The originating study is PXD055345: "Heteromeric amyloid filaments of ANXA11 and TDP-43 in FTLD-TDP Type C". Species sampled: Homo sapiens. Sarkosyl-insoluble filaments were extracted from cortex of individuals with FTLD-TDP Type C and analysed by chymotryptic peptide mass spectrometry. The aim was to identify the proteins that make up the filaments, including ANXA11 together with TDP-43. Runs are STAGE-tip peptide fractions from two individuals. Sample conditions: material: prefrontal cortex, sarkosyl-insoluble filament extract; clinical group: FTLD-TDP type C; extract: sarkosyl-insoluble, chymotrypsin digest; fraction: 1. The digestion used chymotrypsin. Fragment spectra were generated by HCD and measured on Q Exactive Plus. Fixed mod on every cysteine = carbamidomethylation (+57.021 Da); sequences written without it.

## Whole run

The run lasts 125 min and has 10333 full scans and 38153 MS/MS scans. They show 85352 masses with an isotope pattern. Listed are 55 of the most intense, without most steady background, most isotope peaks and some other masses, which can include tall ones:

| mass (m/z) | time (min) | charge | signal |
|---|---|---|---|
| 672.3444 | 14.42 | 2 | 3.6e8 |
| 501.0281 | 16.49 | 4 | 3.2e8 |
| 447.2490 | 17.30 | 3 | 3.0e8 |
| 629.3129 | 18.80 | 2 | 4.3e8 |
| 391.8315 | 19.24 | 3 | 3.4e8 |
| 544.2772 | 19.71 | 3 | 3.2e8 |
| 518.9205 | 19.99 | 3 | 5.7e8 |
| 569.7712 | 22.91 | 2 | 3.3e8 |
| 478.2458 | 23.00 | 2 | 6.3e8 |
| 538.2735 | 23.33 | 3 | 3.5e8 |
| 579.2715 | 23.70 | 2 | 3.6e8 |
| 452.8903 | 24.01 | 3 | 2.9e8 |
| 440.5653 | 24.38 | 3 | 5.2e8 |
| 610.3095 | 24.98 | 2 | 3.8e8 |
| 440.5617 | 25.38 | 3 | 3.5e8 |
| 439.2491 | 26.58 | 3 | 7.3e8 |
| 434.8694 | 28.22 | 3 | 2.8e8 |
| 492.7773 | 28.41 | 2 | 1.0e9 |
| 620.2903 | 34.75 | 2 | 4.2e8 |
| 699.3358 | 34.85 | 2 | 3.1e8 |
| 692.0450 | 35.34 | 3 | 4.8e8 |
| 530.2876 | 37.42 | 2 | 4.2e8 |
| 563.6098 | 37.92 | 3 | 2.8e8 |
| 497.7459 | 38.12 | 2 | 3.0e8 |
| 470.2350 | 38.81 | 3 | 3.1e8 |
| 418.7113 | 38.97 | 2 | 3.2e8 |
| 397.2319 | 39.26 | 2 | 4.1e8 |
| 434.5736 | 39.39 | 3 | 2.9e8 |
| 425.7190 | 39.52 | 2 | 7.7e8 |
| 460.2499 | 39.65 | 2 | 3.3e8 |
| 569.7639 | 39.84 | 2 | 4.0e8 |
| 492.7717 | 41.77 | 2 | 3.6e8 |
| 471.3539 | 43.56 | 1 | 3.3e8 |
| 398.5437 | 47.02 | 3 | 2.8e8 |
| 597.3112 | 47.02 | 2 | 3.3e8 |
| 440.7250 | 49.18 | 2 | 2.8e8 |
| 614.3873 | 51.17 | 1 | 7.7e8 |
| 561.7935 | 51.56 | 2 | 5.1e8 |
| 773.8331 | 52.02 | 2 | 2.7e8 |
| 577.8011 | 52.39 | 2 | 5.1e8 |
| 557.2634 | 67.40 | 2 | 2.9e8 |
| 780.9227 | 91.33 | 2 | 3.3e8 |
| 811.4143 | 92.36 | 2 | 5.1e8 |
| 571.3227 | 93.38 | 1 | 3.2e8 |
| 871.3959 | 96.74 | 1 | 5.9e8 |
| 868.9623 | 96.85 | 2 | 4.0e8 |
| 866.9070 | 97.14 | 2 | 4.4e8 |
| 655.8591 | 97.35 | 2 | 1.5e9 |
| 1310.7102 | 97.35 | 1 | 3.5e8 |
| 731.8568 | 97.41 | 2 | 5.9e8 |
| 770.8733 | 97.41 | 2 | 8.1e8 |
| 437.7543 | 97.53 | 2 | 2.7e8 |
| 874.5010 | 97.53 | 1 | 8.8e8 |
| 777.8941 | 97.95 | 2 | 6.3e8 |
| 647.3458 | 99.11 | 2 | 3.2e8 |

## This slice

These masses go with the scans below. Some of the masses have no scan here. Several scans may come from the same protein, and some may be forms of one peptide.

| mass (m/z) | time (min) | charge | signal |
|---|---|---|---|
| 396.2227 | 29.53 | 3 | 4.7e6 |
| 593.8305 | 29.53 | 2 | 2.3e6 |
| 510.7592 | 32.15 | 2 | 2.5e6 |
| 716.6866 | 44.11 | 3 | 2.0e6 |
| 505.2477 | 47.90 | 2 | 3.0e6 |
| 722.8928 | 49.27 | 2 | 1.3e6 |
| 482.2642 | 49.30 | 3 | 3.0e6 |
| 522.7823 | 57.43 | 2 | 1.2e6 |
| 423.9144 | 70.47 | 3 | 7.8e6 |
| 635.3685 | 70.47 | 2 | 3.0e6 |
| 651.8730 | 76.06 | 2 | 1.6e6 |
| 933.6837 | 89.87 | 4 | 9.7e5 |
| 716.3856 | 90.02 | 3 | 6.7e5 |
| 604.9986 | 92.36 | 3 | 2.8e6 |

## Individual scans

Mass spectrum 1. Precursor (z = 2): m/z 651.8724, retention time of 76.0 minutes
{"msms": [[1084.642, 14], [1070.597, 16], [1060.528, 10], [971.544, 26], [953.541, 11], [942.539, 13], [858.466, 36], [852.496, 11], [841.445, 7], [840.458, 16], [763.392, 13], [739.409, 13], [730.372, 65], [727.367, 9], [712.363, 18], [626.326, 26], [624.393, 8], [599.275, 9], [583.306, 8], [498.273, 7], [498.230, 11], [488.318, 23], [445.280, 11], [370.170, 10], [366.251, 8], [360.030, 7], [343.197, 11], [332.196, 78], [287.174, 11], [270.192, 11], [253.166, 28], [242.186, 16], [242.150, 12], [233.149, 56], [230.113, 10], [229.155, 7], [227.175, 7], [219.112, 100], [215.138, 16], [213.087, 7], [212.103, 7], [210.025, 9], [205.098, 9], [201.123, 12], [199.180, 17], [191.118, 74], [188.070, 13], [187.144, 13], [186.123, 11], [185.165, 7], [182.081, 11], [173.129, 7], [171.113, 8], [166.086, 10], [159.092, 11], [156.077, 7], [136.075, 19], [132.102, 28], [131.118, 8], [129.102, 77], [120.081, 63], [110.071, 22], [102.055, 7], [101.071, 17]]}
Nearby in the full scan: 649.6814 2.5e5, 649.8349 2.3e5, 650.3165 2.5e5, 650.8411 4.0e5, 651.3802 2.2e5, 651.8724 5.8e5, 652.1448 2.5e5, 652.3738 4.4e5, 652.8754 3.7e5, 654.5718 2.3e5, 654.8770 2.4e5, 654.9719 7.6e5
Peak labels:
m/z 132.102: y_1 +L
m/z 233.149: y_2 +T
m/z 730.372: y_8
m/z 858.466: y_9 +K
m/z 971.544: y_10 +I
m/z 1084.642: y_11 +I
m/z 219.112: b_2 +AF
m/z 332.196: b_3 +I
m/z 445.280: b_4 +I
m/z 942.539: b_10
m/z 1070.597: b_11 +Q
m/z 215.138: y_2-H2O
m/z 343.197: y_3-H2O
m/z 712.363: y_8-H2O
m/z 840.458: y_9-H2O
m/z 841.445: y_9-NH3
m/z 953.541: y_10-H2O
m/z 191.118: a_2
m/z 199.180: internal II-CO
m/z 212.103: internal QT-H2O
m/z 227.175: internal II
m/z 230.113: internal QT
m/z 242.186: internal IK
m/z 370.170: internal PGSGA
m/z 498.230: internal PGSGAQ
m/z 101.071: Imm-Q
m/z 120.081: Imm-F
Proposed sequence: AFIIKPGSGAQTL
Match confidence: 99%
Protein: Neutral amino acid transporter A (SLC1A4, P43007)

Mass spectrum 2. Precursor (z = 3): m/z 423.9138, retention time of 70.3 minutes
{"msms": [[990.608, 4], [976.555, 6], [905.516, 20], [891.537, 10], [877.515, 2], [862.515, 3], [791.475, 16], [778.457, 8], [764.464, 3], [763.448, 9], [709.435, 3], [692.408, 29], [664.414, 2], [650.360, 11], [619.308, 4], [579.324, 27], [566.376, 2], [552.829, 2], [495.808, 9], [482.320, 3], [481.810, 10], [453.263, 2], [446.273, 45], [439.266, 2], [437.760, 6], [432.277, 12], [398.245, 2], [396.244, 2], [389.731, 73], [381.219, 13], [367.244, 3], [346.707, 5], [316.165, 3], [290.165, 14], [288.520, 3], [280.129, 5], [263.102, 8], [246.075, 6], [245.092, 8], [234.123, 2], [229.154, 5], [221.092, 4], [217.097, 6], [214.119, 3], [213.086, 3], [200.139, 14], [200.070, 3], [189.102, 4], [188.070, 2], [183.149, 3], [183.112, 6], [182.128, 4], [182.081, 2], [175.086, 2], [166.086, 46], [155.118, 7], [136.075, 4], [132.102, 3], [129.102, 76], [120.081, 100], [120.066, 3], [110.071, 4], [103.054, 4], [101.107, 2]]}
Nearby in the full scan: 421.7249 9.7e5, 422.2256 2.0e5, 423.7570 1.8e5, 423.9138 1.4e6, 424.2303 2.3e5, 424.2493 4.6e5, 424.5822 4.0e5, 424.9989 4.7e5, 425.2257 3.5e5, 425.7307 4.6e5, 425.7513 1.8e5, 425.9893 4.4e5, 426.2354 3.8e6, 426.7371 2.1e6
Peak labels:
m/z 166.086: y_1 +F
m/z 280.129: y_2 +N
m/z 200.139: b_2 +KA
m/z 566.376: b_5 +PIR
m/z 778.457: b_7 +PD
m/z 389.731: b_7^2+
m/z 891.537: b_8 +I
m/z 446.273: b_8^2+
m/z 990.608: b_9 +V
m/z 495.808: b_9^2+
m/z 552.829: b_10^2+ +N
m/z 263.102: y_2-NH3
m/z 182.128: b_2-H2O
m/z 183.112: b_2-NH3
m/z 381.219: b_7-NH3^2+
m/z 437.760: b_8-NH3^2+
m/z 101.107: a_1
m/z 213.086: internal PD
m/z 214.119: internal VN
m/z 367.244: internal PIR
m/z 579.324: internal PIRPD
m/z 692.408: internal PIRPDI
m/z 120.081: Imm-F
Proposed sequence: KAPIRPDIVNF
Match confidence: 99%
Protein: Large ribosomal subunit protein uL4 (RPL4, P36578)

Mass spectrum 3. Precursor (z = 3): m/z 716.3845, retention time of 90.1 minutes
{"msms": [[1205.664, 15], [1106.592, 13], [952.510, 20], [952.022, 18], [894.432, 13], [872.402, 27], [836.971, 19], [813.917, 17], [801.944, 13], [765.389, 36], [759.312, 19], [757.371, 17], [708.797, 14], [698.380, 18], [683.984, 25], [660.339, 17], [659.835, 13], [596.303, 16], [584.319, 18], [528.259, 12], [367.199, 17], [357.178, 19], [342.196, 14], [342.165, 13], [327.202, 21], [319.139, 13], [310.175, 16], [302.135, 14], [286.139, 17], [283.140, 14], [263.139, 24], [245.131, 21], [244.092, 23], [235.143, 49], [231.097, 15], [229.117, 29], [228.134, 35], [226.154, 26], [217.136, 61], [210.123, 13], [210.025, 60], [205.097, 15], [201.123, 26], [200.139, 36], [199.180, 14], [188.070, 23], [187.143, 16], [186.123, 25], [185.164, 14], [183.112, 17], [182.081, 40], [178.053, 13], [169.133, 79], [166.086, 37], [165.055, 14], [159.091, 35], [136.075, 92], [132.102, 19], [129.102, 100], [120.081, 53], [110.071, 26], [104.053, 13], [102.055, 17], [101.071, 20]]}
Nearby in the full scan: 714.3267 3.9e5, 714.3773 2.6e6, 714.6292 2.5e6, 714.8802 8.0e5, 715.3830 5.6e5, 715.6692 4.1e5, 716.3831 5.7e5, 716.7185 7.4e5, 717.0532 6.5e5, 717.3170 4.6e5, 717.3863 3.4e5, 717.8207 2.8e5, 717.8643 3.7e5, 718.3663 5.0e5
Peak labels:
m/z 182.081: y_1 +Y
m/z 310.175: y_2 +K
m/z 367.199: y_3 +G
m/z 836.971: y_15^2+
m/z 952.022: y_17^2+ +TE
m/z 245.131: b_2 +LM
m/z 528.259: b_5-H2O
m/z 217.136: a_2
m/z 102.055: Imm-E
m/z 104.053: Imm-M
m/z 136.075: Imm-Y
Proposed sequence: LMTEALVNNPKIEVIDGKY
Match confidence: 90%
Protein: Transcription initiation factor IIE subunit beta (GTF2E2, P29084)

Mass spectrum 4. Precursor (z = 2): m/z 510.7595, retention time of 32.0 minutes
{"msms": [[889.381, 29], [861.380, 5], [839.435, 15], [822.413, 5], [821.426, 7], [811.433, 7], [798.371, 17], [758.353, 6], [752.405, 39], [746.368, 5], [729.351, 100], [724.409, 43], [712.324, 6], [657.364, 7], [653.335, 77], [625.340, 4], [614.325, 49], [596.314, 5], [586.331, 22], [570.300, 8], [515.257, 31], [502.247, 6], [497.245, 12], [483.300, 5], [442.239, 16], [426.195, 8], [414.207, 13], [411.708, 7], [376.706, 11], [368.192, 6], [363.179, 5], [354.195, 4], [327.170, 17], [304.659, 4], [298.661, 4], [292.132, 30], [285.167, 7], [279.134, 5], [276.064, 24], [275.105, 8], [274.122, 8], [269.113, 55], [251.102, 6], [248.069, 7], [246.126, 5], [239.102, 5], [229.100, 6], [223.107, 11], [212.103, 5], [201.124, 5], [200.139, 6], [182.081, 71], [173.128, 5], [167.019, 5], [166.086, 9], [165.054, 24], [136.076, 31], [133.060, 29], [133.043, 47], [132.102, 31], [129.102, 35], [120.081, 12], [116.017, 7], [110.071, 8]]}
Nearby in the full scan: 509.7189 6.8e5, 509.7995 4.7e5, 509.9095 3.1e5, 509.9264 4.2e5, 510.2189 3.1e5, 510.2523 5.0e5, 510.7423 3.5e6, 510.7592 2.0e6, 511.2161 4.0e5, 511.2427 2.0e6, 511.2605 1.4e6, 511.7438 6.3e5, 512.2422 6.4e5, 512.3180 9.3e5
Peak labels:
m/z 182.081: y_1 +Y
m/z 269.113: y_2 +S
m/z 442.239: b_4
m/z 653.335: b_6 +PN
m/z 327.170: b_6^2+
m/z 752.405: b_7 +V
m/z 376.706: b_7^2+
m/z 839.435: b_8 +S
m/z 251.102: y_2-H2O
m/z 368.192: b_7-NH3^2+
m/z 821.426: b_8-H2O
m/z 822.413: b_8-NH3
m/z 411.708: b_8-NH3^2+
m/z 625.340: a_6
m/z 724.409: a_7
m/z 502.247: precursor-NH3^2+
m/z 136.076: Imm-Y
Proposed sequence: VRGEPNVSY
Match confidence: 85%
Alternatives: something unlisted (15%)
Protein: Glycogen synthase kinase-3 alpha (GSK3A, P49840) (or a close relative)

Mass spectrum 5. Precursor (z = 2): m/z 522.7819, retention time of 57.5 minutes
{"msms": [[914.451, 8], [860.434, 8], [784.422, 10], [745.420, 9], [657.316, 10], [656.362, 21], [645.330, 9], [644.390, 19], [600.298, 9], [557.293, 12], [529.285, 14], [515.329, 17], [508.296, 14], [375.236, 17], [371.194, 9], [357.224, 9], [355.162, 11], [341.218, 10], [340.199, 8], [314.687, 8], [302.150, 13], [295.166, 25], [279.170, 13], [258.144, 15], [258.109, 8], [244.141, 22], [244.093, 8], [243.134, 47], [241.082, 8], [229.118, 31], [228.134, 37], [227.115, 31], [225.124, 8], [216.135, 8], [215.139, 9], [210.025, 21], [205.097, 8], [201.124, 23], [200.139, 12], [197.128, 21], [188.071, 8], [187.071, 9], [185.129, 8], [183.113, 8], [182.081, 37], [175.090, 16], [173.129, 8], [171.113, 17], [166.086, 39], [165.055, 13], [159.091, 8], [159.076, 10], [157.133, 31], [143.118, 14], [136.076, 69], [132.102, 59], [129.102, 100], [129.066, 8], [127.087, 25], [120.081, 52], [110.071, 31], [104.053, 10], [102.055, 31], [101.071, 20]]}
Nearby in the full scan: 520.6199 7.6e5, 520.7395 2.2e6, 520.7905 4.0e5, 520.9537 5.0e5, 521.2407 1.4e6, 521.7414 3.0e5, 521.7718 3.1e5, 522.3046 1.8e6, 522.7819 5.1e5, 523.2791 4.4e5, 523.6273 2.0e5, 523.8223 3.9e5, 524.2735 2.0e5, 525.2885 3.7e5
Peak labels:
m/z 132.102: y_1 +L
m/z 860.434: y_7
m/z 185.129: b_2 +AL
m/z 557.293: b_5 +KDE
m/z 656.362: b_6 +V
m/z 784.422: b_7 +Q
m/z 243.134: y_2-H2O
m/z 371.194: y_3-H2O
m/z 157.133: a_2
m/z 101.071: Imm-Q
m/z 102.055: Imm-E
Proposed sequence: ALKDEVQEL
Match confidence: 85%
Alternatives: something unlisted (15%)
Protein: Isoform 1 of Rho guanine nucleotide exchange factor 7 (ARHGEF7, Q14155-1) (or a close relative)

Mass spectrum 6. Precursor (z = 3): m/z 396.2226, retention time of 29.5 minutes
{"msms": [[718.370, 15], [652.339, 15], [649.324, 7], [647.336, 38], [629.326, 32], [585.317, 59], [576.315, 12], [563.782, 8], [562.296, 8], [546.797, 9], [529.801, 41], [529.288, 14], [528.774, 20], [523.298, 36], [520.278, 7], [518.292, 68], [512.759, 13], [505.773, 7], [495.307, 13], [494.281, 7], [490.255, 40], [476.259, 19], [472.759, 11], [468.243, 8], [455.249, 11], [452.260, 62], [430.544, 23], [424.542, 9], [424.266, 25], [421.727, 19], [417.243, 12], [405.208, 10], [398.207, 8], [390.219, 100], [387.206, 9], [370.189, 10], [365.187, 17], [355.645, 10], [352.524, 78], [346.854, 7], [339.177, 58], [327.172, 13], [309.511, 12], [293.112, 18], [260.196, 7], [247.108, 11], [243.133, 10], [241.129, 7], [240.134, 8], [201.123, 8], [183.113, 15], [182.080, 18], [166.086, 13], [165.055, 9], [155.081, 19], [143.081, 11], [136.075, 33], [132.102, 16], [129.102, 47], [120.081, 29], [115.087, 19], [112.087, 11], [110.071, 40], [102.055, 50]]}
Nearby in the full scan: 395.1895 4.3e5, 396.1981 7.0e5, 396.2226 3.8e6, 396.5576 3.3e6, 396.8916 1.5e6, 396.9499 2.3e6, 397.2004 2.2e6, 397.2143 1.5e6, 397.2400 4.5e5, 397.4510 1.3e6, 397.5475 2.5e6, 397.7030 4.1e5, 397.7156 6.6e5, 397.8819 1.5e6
Peak labels:
m/z 132.102: y_1 +L
m/z 417.243: y_3 +RE
m/z 518.292: y_4 +T
m/z 647.336: y_5 +E
m/z 718.370: y_6 +A
m/z 494.281: y_8^2+ +RL
m/z 529.801: y_9^2+ +A
m/z 243.133: y_2-H2O
m/z 629.326: y_5-H2O
m/z 339.177: b_3-NH3
m/z 452.260: b_4-NH3
m/z 523.298: b_5-NH3
m/z 652.339: b_6-NH3
m/z 455.249: b_8-NH3^2+
m/z 390.219: precursor-H2O^3+
m/z 102.055: Imm-E
m/z 112.087: Imm-R-NH3
Proposed sequence: QARLAETREL
Match confidence: 99%
Protein: Glycogen synthase kinase-3 alpha (GSK3A, P49840)

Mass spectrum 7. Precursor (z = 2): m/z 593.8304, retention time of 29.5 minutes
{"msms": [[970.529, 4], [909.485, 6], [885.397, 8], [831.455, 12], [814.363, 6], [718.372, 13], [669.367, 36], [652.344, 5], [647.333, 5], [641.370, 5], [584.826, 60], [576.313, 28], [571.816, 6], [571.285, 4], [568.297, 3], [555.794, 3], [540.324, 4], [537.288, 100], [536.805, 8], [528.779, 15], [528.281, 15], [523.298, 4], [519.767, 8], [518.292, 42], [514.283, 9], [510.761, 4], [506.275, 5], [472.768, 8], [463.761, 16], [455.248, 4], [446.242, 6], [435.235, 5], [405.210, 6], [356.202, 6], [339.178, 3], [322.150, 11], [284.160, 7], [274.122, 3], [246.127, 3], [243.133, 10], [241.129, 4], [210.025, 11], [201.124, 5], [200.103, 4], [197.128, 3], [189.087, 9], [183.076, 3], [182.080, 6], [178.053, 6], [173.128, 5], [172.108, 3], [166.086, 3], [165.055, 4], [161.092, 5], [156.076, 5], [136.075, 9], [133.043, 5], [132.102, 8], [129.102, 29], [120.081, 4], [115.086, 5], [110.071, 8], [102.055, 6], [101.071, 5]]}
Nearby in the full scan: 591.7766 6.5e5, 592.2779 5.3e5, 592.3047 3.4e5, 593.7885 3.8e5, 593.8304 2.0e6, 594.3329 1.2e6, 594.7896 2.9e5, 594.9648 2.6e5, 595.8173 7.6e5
The same neutral mass as scan 6, at another charge and at about the same time. The peaks in common include scan 6's y_1, y_4, y_5 and y_6.
Peak labels:
m/z 132.102: y_1 +L
m/z 518.292: y_4 +TRE
m/z 647.333: y_5 +E
m/z 718.372: y_6 +A
m/z 831.455: y_7 +L
m/z 200.103: b_2 +QA
m/z 356.202: b_3 +R
m/z 540.324: b_5 +LA
m/z 669.367: b_6 +E
m/z 463.761: b_8^2+ +TR
m/z 528.281: b_9^2+ +E
m/z 243.133: y_2-H2O
m/z 970.529: y_8-NH3
m/z 183.076: b_2-NH3
m/z 339.178: b_3-NH3
m/z 523.298: b_5-NH3
m/z 652.344: b_6-NH3
m/z 909.485: b_8-NH3
m/z 455.248: b_8-NH3^2+
m/z 519.767: b_9-NH3^2+
m/z 101.071: a_1
m/z 172.108: a_2
m/z 641.370: a_6
m/z 584.826: precursor-H2O^2+
m/z 102.055: Imm-E
m/z 528.779: b_9^2+ isotope
Proposed sequence: QARLAETREL
Match confidence: 99%
Protein: Glycogen synthase kinase-3 alpha (GSK3A, P49840)

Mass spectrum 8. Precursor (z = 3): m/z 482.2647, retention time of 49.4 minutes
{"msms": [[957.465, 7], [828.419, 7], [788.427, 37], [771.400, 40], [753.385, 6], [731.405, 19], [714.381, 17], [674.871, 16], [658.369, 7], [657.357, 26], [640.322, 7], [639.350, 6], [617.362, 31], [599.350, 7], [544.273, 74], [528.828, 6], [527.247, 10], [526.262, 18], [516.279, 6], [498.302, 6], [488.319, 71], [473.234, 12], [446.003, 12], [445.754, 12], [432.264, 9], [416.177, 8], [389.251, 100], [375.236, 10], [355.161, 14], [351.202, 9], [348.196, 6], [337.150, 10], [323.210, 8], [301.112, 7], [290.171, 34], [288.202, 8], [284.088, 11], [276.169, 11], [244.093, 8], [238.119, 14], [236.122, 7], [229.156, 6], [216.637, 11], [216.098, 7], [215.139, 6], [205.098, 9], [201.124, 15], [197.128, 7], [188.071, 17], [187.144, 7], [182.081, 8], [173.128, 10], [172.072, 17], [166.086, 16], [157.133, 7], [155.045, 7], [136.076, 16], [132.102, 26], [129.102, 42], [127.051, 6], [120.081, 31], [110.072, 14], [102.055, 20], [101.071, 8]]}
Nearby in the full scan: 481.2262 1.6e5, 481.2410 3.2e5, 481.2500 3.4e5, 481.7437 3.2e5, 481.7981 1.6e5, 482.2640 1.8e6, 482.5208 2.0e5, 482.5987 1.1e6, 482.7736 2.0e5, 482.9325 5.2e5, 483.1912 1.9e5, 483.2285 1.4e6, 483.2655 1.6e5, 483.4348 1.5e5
Peak labels:
m/z 132.102: y_1 +L
m/z 288.202: y_2 +R
m/z 389.251: y_3 +T
m/z 488.319: y_4 +V
m/z 617.362: y_5 +E
m/z 731.405: y_6 +N
m/z 788.427: y_7 +G
m/z 473.234: b_4
m/z 544.273: b_5 +A
m/z 657.357: b_6 +I
m/z 714.381: b_7 +G
m/z 828.419: b_8 +N
m/z 957.465: b_9 +E
m/z 599.350: y_5-H2O
m/z 771.400: y_7-NH3
m/z 526.262: b_5-H2O
m/z 527.247: b_5-NH3
m/z 639.350: b_6-H2O
m/z 516.279: a_5
m/z 172.072: internal GN
m/z 173.128: internal VT-CO
m/z 201.124: internal VT
m/z 216.098: internal NT
m/z 244.093: internal NE
m/z 301.112: internal GNE
m/z 416.177: internal NTEA
m/z 102.055: Imm-E
Proposed sequence: KNTEAIGNEVTRL
Match confidence: 99%
Protein: Phosphatidylinositol 4-kinase alpha (PI4KA, P42356)

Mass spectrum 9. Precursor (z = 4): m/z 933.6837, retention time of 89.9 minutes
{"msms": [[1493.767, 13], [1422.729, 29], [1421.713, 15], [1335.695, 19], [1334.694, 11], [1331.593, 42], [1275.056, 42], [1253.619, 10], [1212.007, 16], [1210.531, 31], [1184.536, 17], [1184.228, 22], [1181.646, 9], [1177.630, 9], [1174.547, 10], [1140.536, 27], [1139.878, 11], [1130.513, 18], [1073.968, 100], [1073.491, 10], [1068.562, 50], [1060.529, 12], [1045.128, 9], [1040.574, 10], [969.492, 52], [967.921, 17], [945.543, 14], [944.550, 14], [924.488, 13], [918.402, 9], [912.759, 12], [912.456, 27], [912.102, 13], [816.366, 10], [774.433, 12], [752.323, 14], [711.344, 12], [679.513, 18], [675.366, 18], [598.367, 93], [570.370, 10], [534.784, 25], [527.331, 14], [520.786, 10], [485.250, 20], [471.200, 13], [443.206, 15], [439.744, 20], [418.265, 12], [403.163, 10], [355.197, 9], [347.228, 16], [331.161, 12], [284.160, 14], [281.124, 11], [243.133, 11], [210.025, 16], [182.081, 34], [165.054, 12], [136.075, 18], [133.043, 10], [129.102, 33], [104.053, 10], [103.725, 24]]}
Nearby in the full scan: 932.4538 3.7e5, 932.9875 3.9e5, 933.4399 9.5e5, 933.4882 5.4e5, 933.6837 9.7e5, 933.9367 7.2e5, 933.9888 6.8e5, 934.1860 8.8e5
Peak labels:
m/z 182.081: y_1 +Y
m/z 967.921: y_16^2+
m/z 1073.968: y_18^2+ +PD
m/z 1130.513: y_19^2+ +I
m/z 1210.531: y_20^2+ +C
m/z 1275.056: y_21^2+ +E
m/z 1331.593: y_22^2+ +I
m/z 527.331: b_5
m/z 598.367: b_6 +A
m/z 969.492: b_10
m/z 485.250: b_10^2+
m/z 1068.562: b_11 +V
m/z 534.784: b_11^2+
m/z 1181.646: b_12 +I
m/z 1139.878: b_31^3+
m/z 570.370: a_6
m/z 1040.574: a_11
m/z 243.133: internal IE
m/z 403.163: internal IEC
m/z 471.200: internal PGCGV
m/z 104.053: Imm-M
m/z 133.043: Imm-C(cam)
m/z 136.075: Imm-Y
Proposed sequence: RVVATAPGCGVIECIPDCTSRDQLGRQTDFGMY via the M+2 peak
Match confidence: 90%
Protein: Phosphatidylinositol 4-kinase alpha (PI4KA, P42356) (or a close relative)

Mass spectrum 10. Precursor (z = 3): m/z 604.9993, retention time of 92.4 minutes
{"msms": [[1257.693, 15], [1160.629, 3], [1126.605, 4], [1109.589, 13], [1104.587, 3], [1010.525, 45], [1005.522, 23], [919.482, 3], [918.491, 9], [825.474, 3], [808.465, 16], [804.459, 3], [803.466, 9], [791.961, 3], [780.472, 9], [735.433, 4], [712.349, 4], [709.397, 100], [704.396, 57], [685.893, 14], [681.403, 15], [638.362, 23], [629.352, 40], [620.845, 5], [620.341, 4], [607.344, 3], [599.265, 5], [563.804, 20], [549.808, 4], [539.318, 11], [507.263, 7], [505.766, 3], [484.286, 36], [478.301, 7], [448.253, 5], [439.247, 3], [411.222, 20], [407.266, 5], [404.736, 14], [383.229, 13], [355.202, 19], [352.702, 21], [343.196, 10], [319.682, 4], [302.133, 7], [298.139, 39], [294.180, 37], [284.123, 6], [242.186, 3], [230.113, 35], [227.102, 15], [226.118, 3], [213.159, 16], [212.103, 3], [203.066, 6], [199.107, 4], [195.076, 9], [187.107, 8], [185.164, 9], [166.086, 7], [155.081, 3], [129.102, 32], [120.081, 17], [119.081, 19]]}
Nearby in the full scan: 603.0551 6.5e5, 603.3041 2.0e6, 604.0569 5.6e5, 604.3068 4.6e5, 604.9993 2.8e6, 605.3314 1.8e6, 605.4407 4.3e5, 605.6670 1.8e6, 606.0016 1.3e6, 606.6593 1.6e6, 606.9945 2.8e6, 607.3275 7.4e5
Peak labels:
m/z 166.086: y_1 +F
m/z 294.180: y_2 +K
m/z 407.266: y_3 +I
m/z 478.301: y_4 +A
m/z 607.344: y_5 +E
m/z 704.396: y_6 +P
m/z 352.702: y_6^2+
m/z 803.466: y_7 +V
m/z 918.491: y_8 +D
m/z 1005.522: y_9 +S
m/z 1104.587: y_10 +V
m/z 484.286: b_4
m/z 638.362: b_6 +PG
m/z 319.682: b_6^2+
m/z 709.397: b_7 +A
m/z 355.202: b_7^2+
m/z 808.465: b_8 +V
m/z 404.736: b_8^2+
m/z 448.253: b_9^2+ +S
m/z 1010.525: b_10 +D
m/z 505.766: b_10^2+
m/z 1109.589: b_11 +V
m/z 120.081: b_2-NH3^2+
m/z 439.247: b_9-H2O^2+
m/z 681.403: a_7
m/z 780.472: a_8
m/z 155.081: internal PG
m/z 187.107: internal VS
m/z 199.107: internal PE-CO
m/z 203.066: internal SD
m/z 226.118: internal PGA
m/z 227.102: internal PE
m/z 242.186: internal IK
m/z 284.123: internal VSD-H2O
m/z 298.139: internal PEA
m/z 302.133: internal VSD
m/z 411.222: internal PEAI
m/z 539.318: internal PEAIK
Proposed sequence: VRLDPGAVSDVPEAIKF
Match confidence: 99%
Protein: Phosphatidylinositol 4-kinase alpha (PI4KA, P42356)

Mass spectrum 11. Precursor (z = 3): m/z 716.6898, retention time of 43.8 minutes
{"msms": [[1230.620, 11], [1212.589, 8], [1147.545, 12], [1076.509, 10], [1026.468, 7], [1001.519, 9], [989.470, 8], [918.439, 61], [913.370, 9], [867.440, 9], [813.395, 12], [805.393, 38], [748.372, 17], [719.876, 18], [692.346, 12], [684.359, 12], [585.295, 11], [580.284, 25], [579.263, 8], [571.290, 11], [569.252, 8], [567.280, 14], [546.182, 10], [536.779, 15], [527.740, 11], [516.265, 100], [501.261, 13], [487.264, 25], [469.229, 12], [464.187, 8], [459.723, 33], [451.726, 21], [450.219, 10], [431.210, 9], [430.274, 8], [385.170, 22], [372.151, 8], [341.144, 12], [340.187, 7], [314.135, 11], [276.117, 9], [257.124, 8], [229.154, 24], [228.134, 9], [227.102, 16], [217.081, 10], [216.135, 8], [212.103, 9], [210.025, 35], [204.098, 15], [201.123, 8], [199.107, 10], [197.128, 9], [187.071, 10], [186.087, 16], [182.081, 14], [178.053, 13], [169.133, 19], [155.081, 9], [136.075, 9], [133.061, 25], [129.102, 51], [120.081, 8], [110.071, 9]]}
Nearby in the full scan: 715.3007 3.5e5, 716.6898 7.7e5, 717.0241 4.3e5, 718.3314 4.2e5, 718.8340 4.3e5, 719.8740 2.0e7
Peak labels:
m/z 450.219: y_4
m/z 579.263: y_5 +E
m/z 692.346: y_6 +L
m/z 918.439: y_8 +PE
m/z 459.723: y_8^2+
m/z 989.470: y_9 +A
m/z 1076.509: y_10 +S
m/z 1147.545: y_11 +A
m/z 201.123: b_2 +VT
m/z 580.284: b_5 +HQN
m/z 748.372: b_7 +PA
m/z 805.393: b_8 +G
m/z 451.726: b_9^2+ +P
m/z 1001.519: b_10 +V
m/z 501.261: b_10^2+
m/z 536.779: b_11^2+ +A
m/z 1230.620: b_13 +SA
m/z 217.081: y_2-H2O
m/z 571.290: b_12-H2O^2+
m/z 340.187: internal PEL
m/z 385.170: internal SAPE
m/z 469.229: internal PELE
m/z 684.359: internal PELESK
m/z 110.071: Imm-H
Proposed sequence: VTHQNPAGPVASAPELESKES
Match confidence: 99%
Protein: Neutral amino acid transporter A (SLC1A4, P43007)

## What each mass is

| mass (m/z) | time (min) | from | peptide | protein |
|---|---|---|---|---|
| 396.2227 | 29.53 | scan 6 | QARLAETREL | GSK3A |
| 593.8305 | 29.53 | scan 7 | QARLAETREL | GSK3A |
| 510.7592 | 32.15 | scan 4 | VRGEPNVSY | GSK3A (or a close relative) |
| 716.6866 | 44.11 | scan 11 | VTHQNPAGPVASAPELESKES | SLC1A4 |
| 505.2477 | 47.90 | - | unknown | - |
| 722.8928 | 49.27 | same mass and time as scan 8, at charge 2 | KNTEAIGNEVTRL | PI4KA |
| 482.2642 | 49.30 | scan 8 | KNTEAIGNEVTRL | PI4KA |
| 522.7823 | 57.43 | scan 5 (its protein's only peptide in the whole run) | ALKDEVQEL | ARHGEF7 (or a close relative) (rests on one peptide) |
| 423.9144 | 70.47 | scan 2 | KAPIRPDIVNF | RPL4 |
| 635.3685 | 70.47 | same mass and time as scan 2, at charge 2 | KAPIRPDIVNF | RPL4 |
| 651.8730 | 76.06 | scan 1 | AFIIKPGSGAQTL | SLC1A4 |
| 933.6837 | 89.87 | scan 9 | RVVATAPGCGVIECIPDCTSRDQLGRQTDFGMY via the M+2 peak | PI4KA (or a close relative) |
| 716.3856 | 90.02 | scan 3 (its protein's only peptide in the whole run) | LMTEALVNNPKIEVIDGKY | GTF2E2 (rests on one peptide) |
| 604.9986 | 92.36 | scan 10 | VRLDPGAVSDVPEAIKF | PI4KA |

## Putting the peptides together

- Scans 1 and 11: 2 peptides of Neutral amino acid transporter A (SLC1A4, P43007). These scans cover residues 136-148 and 510-530 of its 532 residues.
- Scans 4, 6 and 7: 2 peptides of Glycogen synthase kinase-3 alpha (GSK3A, P49840). These scans cover residues 135-144 and 271-279 of its 483 residues. 1 of the peptides could also come from a close relative.
- Scans 8, 9 and 10: 3 peptides of Phosphatidylinositol 4-kinase alpha (PI4KA, P42356). These scans cover residues 1563-1592 and 1885-1917 of its 2102 residues. 1 of the peptides could also come from a close relative.